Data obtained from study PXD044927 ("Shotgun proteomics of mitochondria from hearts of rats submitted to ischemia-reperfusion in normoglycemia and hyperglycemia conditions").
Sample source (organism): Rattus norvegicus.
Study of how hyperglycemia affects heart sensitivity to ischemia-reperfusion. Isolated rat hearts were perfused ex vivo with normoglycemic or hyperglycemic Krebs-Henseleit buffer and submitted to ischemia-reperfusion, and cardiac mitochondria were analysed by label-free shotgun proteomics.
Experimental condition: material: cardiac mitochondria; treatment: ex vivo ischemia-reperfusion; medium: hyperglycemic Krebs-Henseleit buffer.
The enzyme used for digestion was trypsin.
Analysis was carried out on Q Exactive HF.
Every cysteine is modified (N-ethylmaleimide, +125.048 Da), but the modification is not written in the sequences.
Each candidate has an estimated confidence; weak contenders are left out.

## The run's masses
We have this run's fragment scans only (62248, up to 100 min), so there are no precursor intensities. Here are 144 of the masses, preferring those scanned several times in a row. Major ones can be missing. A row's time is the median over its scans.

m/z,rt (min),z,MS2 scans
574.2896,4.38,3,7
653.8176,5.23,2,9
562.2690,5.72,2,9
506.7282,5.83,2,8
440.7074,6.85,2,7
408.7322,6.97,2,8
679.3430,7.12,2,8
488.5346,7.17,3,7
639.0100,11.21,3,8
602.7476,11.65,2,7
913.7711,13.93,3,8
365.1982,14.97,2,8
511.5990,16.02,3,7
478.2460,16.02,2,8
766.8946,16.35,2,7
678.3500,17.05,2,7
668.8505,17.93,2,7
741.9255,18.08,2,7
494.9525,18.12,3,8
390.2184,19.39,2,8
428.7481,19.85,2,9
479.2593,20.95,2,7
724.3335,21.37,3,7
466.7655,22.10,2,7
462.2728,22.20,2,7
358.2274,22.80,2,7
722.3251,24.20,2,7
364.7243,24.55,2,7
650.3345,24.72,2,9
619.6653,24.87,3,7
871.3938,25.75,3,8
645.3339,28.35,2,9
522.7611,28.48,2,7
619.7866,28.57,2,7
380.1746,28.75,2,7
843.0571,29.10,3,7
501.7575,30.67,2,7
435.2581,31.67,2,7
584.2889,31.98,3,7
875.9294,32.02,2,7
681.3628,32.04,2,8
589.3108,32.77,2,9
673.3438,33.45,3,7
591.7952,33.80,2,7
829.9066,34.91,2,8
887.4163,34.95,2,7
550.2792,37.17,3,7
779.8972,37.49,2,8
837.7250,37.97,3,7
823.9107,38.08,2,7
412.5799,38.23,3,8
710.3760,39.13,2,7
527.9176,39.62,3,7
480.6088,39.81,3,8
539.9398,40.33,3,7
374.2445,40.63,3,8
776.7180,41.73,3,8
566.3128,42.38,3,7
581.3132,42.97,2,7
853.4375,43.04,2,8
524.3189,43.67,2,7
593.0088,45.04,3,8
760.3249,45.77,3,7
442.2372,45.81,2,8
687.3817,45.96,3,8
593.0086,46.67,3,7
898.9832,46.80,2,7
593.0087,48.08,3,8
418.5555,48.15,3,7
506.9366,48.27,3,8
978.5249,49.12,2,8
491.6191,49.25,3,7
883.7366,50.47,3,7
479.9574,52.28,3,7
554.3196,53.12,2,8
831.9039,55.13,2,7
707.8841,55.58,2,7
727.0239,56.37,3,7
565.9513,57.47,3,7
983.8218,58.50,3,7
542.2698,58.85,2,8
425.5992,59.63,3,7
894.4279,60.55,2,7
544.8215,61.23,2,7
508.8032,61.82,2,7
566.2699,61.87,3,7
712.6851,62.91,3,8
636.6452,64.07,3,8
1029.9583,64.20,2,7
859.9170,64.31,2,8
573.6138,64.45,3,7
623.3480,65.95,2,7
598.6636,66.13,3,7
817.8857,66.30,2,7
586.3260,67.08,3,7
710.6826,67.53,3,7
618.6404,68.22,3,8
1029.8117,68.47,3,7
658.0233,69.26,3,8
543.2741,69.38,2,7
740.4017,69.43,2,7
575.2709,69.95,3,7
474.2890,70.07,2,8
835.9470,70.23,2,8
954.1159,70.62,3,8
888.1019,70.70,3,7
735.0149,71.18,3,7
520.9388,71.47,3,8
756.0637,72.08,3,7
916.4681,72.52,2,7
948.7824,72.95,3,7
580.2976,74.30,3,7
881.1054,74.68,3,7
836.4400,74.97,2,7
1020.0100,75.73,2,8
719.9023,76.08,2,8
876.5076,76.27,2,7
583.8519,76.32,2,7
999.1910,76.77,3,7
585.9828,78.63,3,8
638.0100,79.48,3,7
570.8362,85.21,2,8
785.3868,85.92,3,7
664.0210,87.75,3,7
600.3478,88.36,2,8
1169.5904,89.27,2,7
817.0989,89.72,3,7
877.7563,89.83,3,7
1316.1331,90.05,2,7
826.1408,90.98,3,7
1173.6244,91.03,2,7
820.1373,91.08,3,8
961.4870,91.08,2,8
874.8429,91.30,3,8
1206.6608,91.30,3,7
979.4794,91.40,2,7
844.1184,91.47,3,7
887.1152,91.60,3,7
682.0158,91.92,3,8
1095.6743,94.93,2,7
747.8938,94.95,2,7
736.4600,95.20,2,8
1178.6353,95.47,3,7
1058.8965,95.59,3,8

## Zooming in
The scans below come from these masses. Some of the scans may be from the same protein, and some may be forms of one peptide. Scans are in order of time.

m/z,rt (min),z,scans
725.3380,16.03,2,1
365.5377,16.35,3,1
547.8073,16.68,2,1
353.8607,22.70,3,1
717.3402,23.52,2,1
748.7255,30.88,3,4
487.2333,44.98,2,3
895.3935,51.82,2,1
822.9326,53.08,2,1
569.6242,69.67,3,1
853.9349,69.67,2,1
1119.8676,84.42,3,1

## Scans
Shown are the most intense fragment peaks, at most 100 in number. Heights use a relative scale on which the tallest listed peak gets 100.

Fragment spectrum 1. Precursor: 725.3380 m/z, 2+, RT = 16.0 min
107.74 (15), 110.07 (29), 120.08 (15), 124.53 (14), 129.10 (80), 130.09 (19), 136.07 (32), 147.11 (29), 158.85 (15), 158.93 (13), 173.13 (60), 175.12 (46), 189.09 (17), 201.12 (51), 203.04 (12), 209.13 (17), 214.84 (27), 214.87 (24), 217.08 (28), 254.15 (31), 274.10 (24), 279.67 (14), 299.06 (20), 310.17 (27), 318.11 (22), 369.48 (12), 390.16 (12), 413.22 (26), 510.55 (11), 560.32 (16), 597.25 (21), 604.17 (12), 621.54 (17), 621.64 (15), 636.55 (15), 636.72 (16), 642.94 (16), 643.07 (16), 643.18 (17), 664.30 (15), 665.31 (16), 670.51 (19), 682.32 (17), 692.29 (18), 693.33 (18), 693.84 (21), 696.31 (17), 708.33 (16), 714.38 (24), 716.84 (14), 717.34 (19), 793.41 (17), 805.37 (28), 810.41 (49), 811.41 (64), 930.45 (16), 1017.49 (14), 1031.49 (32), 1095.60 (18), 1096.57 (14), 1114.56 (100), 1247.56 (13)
Best candidate: STM[+15.9949]PSSEGPHIYK
Chance of being right: 0.99
Fragment ions:
* 110.07 = H immonium
* 129.10 = y1-H2O
* 130.09 = y1-NH3
* 136.07 = Y immonium
* 147.11 = y1
* 189.09 = b2
* 274.10 = SEG internal
* 310.17 = y2
* 318.11 = b3-H2O
* 413.22 = y7-H2O²⁺
* 560.32 = y4
* 693.33 = precursor-CH4SO²⁺
* 714.38 = y6
* 930.45 = y8
* 1017.49 = y9
* 1114.56 = y10

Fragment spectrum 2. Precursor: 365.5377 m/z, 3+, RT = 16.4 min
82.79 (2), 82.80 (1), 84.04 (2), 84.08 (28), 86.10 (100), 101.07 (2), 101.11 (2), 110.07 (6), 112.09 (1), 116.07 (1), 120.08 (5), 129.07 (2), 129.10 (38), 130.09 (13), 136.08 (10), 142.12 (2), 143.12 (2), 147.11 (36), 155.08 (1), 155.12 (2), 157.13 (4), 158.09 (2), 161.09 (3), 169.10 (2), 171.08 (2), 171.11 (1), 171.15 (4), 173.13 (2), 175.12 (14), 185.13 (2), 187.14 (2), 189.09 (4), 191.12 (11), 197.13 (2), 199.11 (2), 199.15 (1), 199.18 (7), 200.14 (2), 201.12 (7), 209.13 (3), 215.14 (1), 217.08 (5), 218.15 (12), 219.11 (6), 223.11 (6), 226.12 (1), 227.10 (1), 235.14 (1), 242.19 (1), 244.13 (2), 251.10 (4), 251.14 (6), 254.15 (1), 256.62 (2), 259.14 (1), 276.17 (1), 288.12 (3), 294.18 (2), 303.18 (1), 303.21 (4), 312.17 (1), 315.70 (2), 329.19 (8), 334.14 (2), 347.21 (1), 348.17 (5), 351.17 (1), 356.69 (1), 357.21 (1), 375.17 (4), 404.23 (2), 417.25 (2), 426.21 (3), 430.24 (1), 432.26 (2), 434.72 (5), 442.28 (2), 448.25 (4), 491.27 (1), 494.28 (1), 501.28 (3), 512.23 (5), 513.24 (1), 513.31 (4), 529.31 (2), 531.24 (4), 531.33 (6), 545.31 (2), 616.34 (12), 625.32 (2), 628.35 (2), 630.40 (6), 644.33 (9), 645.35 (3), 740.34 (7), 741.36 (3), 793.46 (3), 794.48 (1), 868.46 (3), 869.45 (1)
Best candidate: IIKDIHCK
Chance of being right: 0.99
Fragment ions:
* 84.08 = K-NH3 immonium
* 86.10 = L/I immonium
* 101.11 = K immonium
* 110.07 = H immonium
* 129.10 = y1-H2O
* 130.09 = y1-NH3
* 147.11 = y1
* 199.18 = a2
* 256.62 = y3²⁺
* 357.21 = IKD internal
* 375.17 = y2
* 426.21 = y6-NH3²⁺
* 434.72 = y6²⁺
* 512.23 = y3
* 740.34 = y5

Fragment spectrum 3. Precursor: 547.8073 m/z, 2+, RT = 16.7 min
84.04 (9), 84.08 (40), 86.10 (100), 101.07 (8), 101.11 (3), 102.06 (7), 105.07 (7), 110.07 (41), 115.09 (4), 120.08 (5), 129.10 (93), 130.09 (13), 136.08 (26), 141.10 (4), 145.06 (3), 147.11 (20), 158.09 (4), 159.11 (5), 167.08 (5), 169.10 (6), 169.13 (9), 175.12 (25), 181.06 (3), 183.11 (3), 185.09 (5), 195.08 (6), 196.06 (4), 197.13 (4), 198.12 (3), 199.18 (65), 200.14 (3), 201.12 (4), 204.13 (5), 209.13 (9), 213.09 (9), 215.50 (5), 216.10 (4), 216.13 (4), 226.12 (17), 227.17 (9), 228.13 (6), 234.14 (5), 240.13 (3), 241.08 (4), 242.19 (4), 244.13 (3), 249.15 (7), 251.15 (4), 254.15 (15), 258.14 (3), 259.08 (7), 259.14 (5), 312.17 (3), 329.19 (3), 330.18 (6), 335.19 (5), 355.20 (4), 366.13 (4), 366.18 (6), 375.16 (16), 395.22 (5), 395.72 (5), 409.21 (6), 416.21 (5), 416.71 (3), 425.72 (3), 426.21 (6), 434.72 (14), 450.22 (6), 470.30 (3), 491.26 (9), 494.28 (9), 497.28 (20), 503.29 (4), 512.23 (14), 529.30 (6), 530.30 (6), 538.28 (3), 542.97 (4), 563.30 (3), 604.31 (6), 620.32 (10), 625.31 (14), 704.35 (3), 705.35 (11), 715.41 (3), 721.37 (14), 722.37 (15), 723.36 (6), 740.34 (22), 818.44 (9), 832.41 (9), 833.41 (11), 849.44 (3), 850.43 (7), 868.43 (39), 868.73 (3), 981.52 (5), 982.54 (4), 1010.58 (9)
Same neutral mass as scan 2, at another charge and at about the same time. The peaks in common include scan 2's y1, y2, y3, y5 and y6²⁺.
Best candidate: IIKDIHCK
Chance of being right: 0.99
Fragment ions:
* 84.08 = K-NH3 immonium
* 86.10 = L/I immonium
* 101.11 = K immonium
* 110.07 = H immonium
* 129.10 = y1-H2O
* 130.09 = y1-NH3
* 147.11 = y1
* 199.18 = a2
* 227.17 = b2
* 366.18 = DIH internal
* 375.16 = y2
* 425.72 = y6-H2O²⁺
* 426.21 = y6-NH3²⁺
* 434.72 = y6²⁺
* 470.30 = b4
* 491.26 = y7²⁺
* 512.23 = y3
* 625.31 = y4
* 740.34 = y5
* 850.43 = y6-H2O
* 868.43 = y6
* 981.52 = y7
Likely co-fragmented peptide: GSVQTGLDTSK [z=2] - b2 145.06, y2 234.14, b3 244.13, y3 335.19, y4 450.22, y5 563.30, y6 620.32, y7 721.37

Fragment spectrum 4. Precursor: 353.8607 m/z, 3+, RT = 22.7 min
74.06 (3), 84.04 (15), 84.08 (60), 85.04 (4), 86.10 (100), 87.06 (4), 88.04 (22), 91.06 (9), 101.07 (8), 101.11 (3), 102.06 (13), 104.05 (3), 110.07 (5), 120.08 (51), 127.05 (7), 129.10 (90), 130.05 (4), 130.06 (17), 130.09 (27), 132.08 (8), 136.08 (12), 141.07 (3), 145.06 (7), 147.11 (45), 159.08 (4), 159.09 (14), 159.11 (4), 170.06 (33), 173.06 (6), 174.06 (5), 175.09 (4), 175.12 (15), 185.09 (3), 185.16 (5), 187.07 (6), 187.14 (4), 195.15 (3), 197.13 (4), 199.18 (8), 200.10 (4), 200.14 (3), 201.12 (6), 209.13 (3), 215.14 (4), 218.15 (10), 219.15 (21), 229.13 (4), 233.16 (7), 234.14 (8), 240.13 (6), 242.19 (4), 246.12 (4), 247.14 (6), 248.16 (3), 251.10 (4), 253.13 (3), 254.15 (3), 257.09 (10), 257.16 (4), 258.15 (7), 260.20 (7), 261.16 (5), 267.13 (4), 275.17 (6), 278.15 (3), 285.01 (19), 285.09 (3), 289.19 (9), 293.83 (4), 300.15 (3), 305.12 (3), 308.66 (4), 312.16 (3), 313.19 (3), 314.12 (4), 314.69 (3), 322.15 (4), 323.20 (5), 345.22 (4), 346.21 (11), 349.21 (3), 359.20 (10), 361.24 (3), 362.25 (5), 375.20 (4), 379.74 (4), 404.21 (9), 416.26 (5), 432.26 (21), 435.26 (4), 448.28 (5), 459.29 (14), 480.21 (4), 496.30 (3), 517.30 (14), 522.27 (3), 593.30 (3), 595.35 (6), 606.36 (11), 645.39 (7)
Best candidate: DGEIKLDAAK
Chance of being right: 0.99
Fragment ions:
* 74.06 = y1²⁺
* 84.04 = E-H2O immonium
* 84.08 = K-NH3 immonium
* 86.10 = L/I immonium
* 88.04 = a1
* 101.11 = K immonium
* 102.06 = E immonium
* 129.10 = y1-H2O
* 130.09 = y1-NH3
* 145.06 = a2
* 147.11 = y1
* 173.06 = b2
* 200.14 = y2-H2O
* 201.12 = y2-NH3
* 218.15 = y2
* 289.19 = y3
* 300.15 = GEI internal
* 314.69 = y6-NH3²⁺
* 323.20 = y6²⁺
* 379.74 = y7²⁺
* 404.21 = y4
* 435.26 = y8-H2O²⁺
* 517.30 = y5
* 645.39 = y6

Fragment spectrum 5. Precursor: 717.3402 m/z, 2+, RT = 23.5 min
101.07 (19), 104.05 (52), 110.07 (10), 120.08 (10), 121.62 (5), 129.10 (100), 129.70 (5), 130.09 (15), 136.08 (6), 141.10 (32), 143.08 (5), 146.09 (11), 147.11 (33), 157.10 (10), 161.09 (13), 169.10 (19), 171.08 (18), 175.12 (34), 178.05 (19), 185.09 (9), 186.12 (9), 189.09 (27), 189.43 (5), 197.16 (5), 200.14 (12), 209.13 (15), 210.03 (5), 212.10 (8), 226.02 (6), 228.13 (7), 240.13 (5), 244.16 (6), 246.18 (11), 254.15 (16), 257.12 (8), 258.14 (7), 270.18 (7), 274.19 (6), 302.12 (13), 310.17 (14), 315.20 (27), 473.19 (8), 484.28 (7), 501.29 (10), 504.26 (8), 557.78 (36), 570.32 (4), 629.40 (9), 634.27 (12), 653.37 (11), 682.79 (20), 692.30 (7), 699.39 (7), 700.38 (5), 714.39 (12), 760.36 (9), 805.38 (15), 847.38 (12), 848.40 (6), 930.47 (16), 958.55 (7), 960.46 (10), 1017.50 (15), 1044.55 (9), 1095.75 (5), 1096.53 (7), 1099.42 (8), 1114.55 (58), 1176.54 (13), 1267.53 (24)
Against scan 1, the neutral mass is about 16.00 Da lighter. Shared peaks include that scan's b2, y1, y2, y6, y8, y9 and y10.
Best candidate: STMPSSEGPHIYK
Chance of being right: 0.99
Fragment ions:
* 104.05 = M immonium
* 110.07 = H immonium
* 129.10 = y1-H2O
* 130.09 = y1-NH3
* 136.08 = Y immonium
* 147.11 = y1
* 161.09 = a2
* 171.08 = b2-H2O
* 189.09 = b2
* 302.12 = b3-H2O
* 310.17 = y2
* 557.78 = y10²⁺
* 714.39 = y6
* 930.47 = y8
* 1017.50 = y9
* 1096.53 = y10-H2O
* 1114.55 = y10

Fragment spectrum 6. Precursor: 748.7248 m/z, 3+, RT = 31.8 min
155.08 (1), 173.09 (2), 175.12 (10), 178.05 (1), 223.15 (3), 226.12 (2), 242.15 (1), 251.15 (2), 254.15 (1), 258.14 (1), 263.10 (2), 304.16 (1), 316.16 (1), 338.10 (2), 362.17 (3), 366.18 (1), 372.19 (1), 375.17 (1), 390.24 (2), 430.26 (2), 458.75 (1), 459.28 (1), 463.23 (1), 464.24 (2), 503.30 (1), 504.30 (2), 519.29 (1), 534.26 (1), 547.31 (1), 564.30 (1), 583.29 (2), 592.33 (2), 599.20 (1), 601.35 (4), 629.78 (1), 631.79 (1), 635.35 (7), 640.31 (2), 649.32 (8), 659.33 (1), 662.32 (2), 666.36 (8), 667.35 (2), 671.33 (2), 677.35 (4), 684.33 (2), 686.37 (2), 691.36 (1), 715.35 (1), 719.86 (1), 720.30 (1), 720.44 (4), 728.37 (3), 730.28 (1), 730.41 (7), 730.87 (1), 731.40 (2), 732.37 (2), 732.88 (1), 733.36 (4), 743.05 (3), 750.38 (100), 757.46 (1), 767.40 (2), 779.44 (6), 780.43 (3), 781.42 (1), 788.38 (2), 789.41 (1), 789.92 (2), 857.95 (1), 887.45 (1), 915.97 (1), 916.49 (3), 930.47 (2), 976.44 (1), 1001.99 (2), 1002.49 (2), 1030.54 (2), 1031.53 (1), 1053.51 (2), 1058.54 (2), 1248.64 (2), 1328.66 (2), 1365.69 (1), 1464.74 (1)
Best candidate: TANKDHLVTAYNHLFESKR
Chance of being right: 0.99
Fragment ions:
* 155.08 = b2-H2O
* 173.09 = b2
* 175.12 = y1
* 366.18 = DHL internal
* 390.24 = y3
* 458.75 = y7²⁺
* 519.29 = y4
* 666.36 = y5
* 691.36 = y17³⁺
* 732.88 = y12²⁺
* 733.36 = b13²⁺
* 743.05 = precursor-NH3³⁺
* 779.44 = y6
* 857.95 = y14²⁺
* 1030.54 = y8
* 1328.66 = b12
* 1365.69 = y11

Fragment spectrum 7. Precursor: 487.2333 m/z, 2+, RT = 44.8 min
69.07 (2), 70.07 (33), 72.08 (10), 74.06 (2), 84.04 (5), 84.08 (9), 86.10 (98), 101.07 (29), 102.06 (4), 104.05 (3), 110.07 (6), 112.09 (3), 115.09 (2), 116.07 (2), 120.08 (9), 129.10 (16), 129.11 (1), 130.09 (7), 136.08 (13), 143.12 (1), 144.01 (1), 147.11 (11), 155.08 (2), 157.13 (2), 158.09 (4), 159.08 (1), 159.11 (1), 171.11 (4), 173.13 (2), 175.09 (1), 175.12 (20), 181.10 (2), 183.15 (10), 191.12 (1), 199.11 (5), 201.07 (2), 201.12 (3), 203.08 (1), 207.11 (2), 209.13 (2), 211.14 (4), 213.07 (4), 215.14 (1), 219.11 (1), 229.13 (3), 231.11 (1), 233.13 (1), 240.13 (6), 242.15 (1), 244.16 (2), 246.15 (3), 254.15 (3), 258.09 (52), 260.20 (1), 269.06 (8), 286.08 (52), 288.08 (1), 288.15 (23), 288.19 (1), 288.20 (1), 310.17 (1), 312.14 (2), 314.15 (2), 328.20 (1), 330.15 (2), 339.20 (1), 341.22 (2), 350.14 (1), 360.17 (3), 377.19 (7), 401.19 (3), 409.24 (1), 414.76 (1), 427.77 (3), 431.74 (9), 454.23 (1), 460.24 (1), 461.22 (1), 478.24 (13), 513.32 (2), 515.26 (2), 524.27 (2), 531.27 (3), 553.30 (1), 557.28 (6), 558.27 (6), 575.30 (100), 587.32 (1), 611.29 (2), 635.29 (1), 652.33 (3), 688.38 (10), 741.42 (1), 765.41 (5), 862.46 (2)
Best candidate: GCIPTMAR
Chance of being right: 0.99
Fragment ions:
* 70.07 = P immonium
* 74.06 = T immonium
* 86.10 = L/I immonium
* 104.05 = M immonium
* 112.09 = R-NH3 immonium
* 129.11 = R immonium
* 158.09 = y1-NH3
* 171.11 = PT-CO internal
* 175.09 = MA-CO internal
* 175.12 = y1
* 181.10 = PT-H2O internal
* 183.15 = IP-CO internal
* 199.11 = PT internal
* 203.08 = MA internal
* 211.14 = IP internal
* 229.13 = y2-NH3
* 231.11 = y4-NH3²⁺
* 246.15 = y2
* 258.09 = a2
* 286.08 = b2
* 288.15 = y5²⁺
* 312.14 = PTM-H2O internal
* 330.15 = PTM internal
* 360.17 = y3-NH3
* 377.19 = y3
* 401.19 = PTMA internal
* 460.24 = y4-H2O
* 461.22 = y4-NH3
* 478.24 = y4
* 557.28 = y5-H2O
* 558.27 = y5-NH3
* 575.30 = y5
* 688.38 = y6

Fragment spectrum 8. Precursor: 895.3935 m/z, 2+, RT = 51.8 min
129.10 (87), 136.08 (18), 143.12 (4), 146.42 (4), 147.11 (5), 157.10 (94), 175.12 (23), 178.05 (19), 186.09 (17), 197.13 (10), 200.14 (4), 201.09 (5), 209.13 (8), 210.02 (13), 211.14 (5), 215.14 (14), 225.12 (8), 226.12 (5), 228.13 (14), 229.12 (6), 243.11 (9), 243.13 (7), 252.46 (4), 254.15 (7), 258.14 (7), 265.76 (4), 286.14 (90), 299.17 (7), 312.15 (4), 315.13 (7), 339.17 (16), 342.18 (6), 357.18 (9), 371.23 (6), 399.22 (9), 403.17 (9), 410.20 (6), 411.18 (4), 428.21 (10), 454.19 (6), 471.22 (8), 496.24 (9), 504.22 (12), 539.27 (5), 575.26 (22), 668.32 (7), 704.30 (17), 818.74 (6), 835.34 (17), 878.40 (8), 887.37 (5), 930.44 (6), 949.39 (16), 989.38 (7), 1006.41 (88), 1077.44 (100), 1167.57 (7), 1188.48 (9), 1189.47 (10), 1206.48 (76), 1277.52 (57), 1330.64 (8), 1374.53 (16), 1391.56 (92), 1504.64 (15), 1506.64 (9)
Best candidate: GVEINAEAGNMEATCR
Chance of being right: 0.99
Fragment ions:
* 129.10 = a2
* 157.10 = b2
* 175.12 = y1
* 186.09 = NA internal
* 200.14 = IN-CO internal
* 201.09 = AE internal
* 215.14 = EI-CO internal
* 225.12 = EI-H2O internal
* 228.13 = IN internal
* 229.12 = VE internal
* 243.11 = AGN internal
* 243.13 = EI internal
* 258.14 = a3
* 286.14 = b3
* 299.17 = INA internal
* 315.13 = NAE internal
* 339.17 = EIN-H2O internal
* 357.18 = EIN internal
* 371.23 = a4
* 399.22 = b4
* 403.17 = y2
* 428.21 = EINA internal
* 496.24 = b5-NH3
* 504.22 = y3
* 575.26 = y4
* 704.30 = y5
* 835.34 = y6
* 989.38 = y8-NH3
* 1006.41 = y8
* 1077.44 = y9
* 1188.48 = y10-H2O
* 1189.47 = y10-NH3
* 1206.48 = y10
* 1277.52 = y11
* 1374.53 = y12-NH3
* 1391.56 = y12
* 1504.64 = y13

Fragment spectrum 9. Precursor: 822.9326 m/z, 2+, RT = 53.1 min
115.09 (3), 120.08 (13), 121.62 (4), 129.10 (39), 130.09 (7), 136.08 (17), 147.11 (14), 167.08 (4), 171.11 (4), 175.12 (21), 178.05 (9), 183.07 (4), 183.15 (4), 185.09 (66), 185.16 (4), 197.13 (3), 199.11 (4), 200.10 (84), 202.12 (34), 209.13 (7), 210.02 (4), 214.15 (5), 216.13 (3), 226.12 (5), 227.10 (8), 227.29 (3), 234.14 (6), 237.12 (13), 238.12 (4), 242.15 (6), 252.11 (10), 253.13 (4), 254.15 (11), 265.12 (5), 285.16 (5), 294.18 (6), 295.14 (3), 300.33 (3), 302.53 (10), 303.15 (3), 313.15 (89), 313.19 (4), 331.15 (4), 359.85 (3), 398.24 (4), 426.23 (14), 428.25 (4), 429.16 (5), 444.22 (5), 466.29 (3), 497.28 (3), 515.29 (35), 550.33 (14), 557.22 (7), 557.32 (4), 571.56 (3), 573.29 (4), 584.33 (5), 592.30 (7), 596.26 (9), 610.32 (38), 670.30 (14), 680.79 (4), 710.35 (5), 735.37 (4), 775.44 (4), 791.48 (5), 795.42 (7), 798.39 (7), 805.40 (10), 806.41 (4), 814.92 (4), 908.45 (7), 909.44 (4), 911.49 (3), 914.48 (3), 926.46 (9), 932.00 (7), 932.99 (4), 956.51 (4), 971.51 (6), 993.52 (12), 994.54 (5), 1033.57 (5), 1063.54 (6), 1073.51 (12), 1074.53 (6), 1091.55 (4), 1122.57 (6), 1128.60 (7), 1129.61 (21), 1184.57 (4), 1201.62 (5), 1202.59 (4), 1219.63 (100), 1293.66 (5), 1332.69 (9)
Best candidate: [+42.0106]-AAQIPESDQIKQFK
Chance of being right: 0.99
Fragment ions:
* 120.08 = F immonium
* 129.10 = y1-H2O
* 130.09 = y1-NH3
* 147.11 = y1
* 167.08 = b2-H2O
* 185.09 = b2
* 285.16 = a3
* 294.18 = y2
* 295.14 = b3-H2O
* 313.15 = b3
* 313.19 = AQI internal
* 398.24 = a4
* 426.23 = b4
* 429.16 = PESD internal
* 497.28 = y8²⁺
* 550.33 = y4
* 557.22 = PESDQ internal
* 610.32 = y10²⁺
* 670.30 = PESDQI internal
* 791.48 = y6
* 1122.57 = y9
* 1201.62 = y10-H2O
* 1202.59 = y10-NH3
* 1219.63 = y10

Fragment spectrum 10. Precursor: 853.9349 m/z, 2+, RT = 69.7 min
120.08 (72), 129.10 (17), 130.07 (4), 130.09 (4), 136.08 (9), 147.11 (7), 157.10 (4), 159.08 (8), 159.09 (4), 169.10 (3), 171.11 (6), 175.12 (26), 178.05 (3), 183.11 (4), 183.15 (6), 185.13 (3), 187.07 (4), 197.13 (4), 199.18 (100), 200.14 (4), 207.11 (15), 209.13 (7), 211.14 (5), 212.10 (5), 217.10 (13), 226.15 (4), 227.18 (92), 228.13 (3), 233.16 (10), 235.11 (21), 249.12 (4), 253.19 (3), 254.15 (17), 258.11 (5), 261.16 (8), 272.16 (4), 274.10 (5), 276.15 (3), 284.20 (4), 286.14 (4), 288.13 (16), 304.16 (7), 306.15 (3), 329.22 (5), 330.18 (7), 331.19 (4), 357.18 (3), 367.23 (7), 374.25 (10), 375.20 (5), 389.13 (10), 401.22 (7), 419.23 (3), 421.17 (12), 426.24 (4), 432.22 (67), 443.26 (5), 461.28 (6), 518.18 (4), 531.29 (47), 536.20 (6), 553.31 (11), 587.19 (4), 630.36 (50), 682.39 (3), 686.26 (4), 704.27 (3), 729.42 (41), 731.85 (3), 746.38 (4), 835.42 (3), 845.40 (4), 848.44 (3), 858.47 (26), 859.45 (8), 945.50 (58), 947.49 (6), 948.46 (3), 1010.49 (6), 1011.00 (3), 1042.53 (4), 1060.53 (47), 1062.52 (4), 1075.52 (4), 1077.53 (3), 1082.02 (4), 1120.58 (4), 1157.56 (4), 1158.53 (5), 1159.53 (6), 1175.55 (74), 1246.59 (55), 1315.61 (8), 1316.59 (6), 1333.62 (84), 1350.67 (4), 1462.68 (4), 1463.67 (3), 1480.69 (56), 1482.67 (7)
Best candidate: LLFSADDSEVVVGAER
Chance of being right: 0.99
Fragment ions:
* 120.08 = F immonium
* 129.10 = VG-CO internal
* 157.10 = VG internal
* 159.08 = SA internal
* 175.12 = y1
* 187.07 = AD internal
* 199.18 = a2
* 207.11 = FS-CO internal
* 217.10 = FS-H2O internal
* 227.18 = b2
* 228.13 = VGA internal
* 233.16 = LF-CO internal
* 235.11 = FS internal
* 258.11 = GAE internal
* 261.16 = LF internal
* 274.10 = SAD internal
* 288.13 = FSA-H2O internal
* 304.16 = y2
* 306.15 = FSA internal
* 374.25 = b3
* 375.20 = y3
* 389.13 = SADD internal
* 419.23 = LFSA internal
* 421.17 = FSAD internal
* 432.22 = y4
* 443.26 = b4-H2O
* 461.28 = b4
* 531.29 = y5
* 630.36 = y6
* 729.42 = y7
* 858.47 = y8
* 945.50 = y9
* 1060.53 = y10
* 1158.53 = y11-NH3
* 1159.53 = y11-NH3 M+1
* 1175.55 = y11
* 1246.59 = y12
* 1315.61 = y13-H2O
* 1316.59 = y13-NH3
* 1333.62 = y13
* 1462.68 = y14-H2O
* 1463.67 = y14-NH3
* 1480.69 = y14

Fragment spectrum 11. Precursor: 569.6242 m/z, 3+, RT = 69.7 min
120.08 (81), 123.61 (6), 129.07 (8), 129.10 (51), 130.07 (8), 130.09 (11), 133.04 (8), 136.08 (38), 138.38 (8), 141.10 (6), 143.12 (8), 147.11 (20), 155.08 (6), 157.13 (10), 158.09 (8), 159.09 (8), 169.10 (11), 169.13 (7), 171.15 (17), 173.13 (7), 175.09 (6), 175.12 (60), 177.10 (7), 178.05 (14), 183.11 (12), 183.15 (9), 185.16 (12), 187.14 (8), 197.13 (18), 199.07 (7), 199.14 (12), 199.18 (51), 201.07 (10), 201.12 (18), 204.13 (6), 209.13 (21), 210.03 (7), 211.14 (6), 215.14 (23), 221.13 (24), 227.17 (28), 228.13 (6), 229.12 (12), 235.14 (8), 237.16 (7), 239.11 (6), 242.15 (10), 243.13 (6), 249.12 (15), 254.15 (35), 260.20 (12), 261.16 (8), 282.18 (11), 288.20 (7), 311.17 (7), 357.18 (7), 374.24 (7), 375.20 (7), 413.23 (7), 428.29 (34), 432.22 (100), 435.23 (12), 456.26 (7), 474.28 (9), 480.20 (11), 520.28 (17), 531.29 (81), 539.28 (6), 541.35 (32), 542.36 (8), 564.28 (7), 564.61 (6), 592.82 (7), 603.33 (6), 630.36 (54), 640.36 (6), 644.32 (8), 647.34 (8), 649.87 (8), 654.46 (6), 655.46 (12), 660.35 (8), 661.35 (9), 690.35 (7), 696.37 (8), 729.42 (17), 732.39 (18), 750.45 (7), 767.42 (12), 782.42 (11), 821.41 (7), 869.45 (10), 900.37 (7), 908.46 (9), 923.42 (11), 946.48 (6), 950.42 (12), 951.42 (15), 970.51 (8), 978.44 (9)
Same neutral mass as scan 10, in a different charge state and at about the same time. Recurring here: scan 10's b2, b3, y1, y3, y4, y5, y6 and y7.
Best candidate: LLFSADDSEVVVGAER
Chance of being right: 0.99
Fragment ions:
* 120.08 = F immonium
* 158.09 = y1-NH3
* 175.12 = y1
* 199.18 = a2
* 227.17 = b2
* 228.13 = VGA internal
* 357.18 = VGAE internal
* 374.24 = b3
* 375.20 = y3
* 432.22 = y4
* 531.29 = y5
* 630.36 = y6
* 647.34 = b6
* 729.42 = y7
* 978.44 = b9

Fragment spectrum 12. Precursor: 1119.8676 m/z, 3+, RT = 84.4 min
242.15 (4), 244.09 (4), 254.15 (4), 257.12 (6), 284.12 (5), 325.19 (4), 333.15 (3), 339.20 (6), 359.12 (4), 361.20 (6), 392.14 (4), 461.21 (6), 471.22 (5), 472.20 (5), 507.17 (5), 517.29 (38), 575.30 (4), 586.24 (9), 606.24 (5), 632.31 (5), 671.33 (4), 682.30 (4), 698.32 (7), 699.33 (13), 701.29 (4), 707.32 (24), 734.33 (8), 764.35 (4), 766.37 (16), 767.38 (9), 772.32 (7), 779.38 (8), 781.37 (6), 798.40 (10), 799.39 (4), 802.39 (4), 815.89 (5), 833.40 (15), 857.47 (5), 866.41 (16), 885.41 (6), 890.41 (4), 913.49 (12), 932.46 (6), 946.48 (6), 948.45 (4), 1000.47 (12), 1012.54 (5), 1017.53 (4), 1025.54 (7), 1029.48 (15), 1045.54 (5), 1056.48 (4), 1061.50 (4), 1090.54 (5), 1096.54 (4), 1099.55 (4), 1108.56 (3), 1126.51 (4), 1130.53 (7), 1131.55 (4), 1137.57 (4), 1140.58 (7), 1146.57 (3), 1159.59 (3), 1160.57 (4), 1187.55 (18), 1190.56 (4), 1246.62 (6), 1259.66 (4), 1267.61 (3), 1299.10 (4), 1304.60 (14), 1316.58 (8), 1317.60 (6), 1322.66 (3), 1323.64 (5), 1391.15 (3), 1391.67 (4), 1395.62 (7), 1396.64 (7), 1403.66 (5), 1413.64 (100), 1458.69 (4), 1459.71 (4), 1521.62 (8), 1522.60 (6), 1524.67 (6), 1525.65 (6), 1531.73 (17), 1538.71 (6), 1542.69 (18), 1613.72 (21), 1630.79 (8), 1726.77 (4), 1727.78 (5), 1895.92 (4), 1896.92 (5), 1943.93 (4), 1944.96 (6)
Best candidate: NINEDIVKVDFEDVIAEPEGTYSFDGVWR as its M+1 isotope
Chance of being right: 0.99
Fragment ions:
* 244.09 = NE internal
* 284.12 = PEG internal
* 359.12 = NED internal
* 361.20 = y2
* 392.14 = DFE internal
* 471.22 = b4
* 472.20 = INED internal
* 507.17 = DFED internal
* 517.29 = y4
* 586.24 = b5
* 632.31 = y5
* 682.30 = b6-NH3
* 698.32 = y12-H2O²⁺
* 699.33 = b6
* 707.32 = y12²⁺
* 766.37 = b13²⁺
* 779.38 = y6
* 781.37 = b7-NH3
* 798.40 = b7
* 815.89 = b14²⁺
* 866.41 = y7
* 1025.54 = b9
* 1029.48 = y8
* 1130.53 = y9
* 1140.58 = b10
* 1187.55 = y10
* 1316.58 = y11
* 1395.62 = y12-H2O
* 1396.64 = y12-NH3
* 1413.64 = y12
* 1524.67 = y13-H2O
* 1525.65 = y13-NH3
* 1531.73 = b13
* 1542.69 = y13
* 1613.72 = y14
* 1630.79 = b14
* 1943.93 = b17

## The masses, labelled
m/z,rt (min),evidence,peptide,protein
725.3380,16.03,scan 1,STM[+15.9949]PSSEGPHIYK,Sgcd
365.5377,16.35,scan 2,IIKDIHCK,Cav3
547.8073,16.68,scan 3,IIKDIHCK,Cav3
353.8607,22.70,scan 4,DGEIKLDAAK,Sgcd
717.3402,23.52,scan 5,STMPSSEGPHIYK,Sgcd
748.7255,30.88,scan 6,TANKDHLVTAYNHLFESKR,Fkbp3
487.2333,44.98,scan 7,GCIPTMAR,Slc25a11
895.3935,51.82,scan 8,GVEINAEAGNMEATCR,Sgcd
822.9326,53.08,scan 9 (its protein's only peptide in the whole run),[+42.0106]-AAQIPESDQIKQFK,Timm9 (rests on one peptide)
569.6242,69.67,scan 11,LLFSADDSEVVVGAER,Sgcd
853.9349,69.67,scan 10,LLFSADDSEVVVGAER,Sgcd
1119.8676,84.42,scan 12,NINEDIVKVDFEDVIAEPEGTYSFDGVWR as its M+1 isotope,Cav3

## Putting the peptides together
- Scans 1, 4, 5, 8, 10 and 11: 4 peptides of Sarcoglycan, delta (Sgcd, A0ABK0LRK7). These scans cover residues 40-52, 176-191, 235-250 and 259-268 of its 318 residues.
- Scans 2, 3 and 12: 2 peptides of Caveolin-3 (Cav3, P51638). These scans cover residues 13-20 and 31-59 of its 151 residues.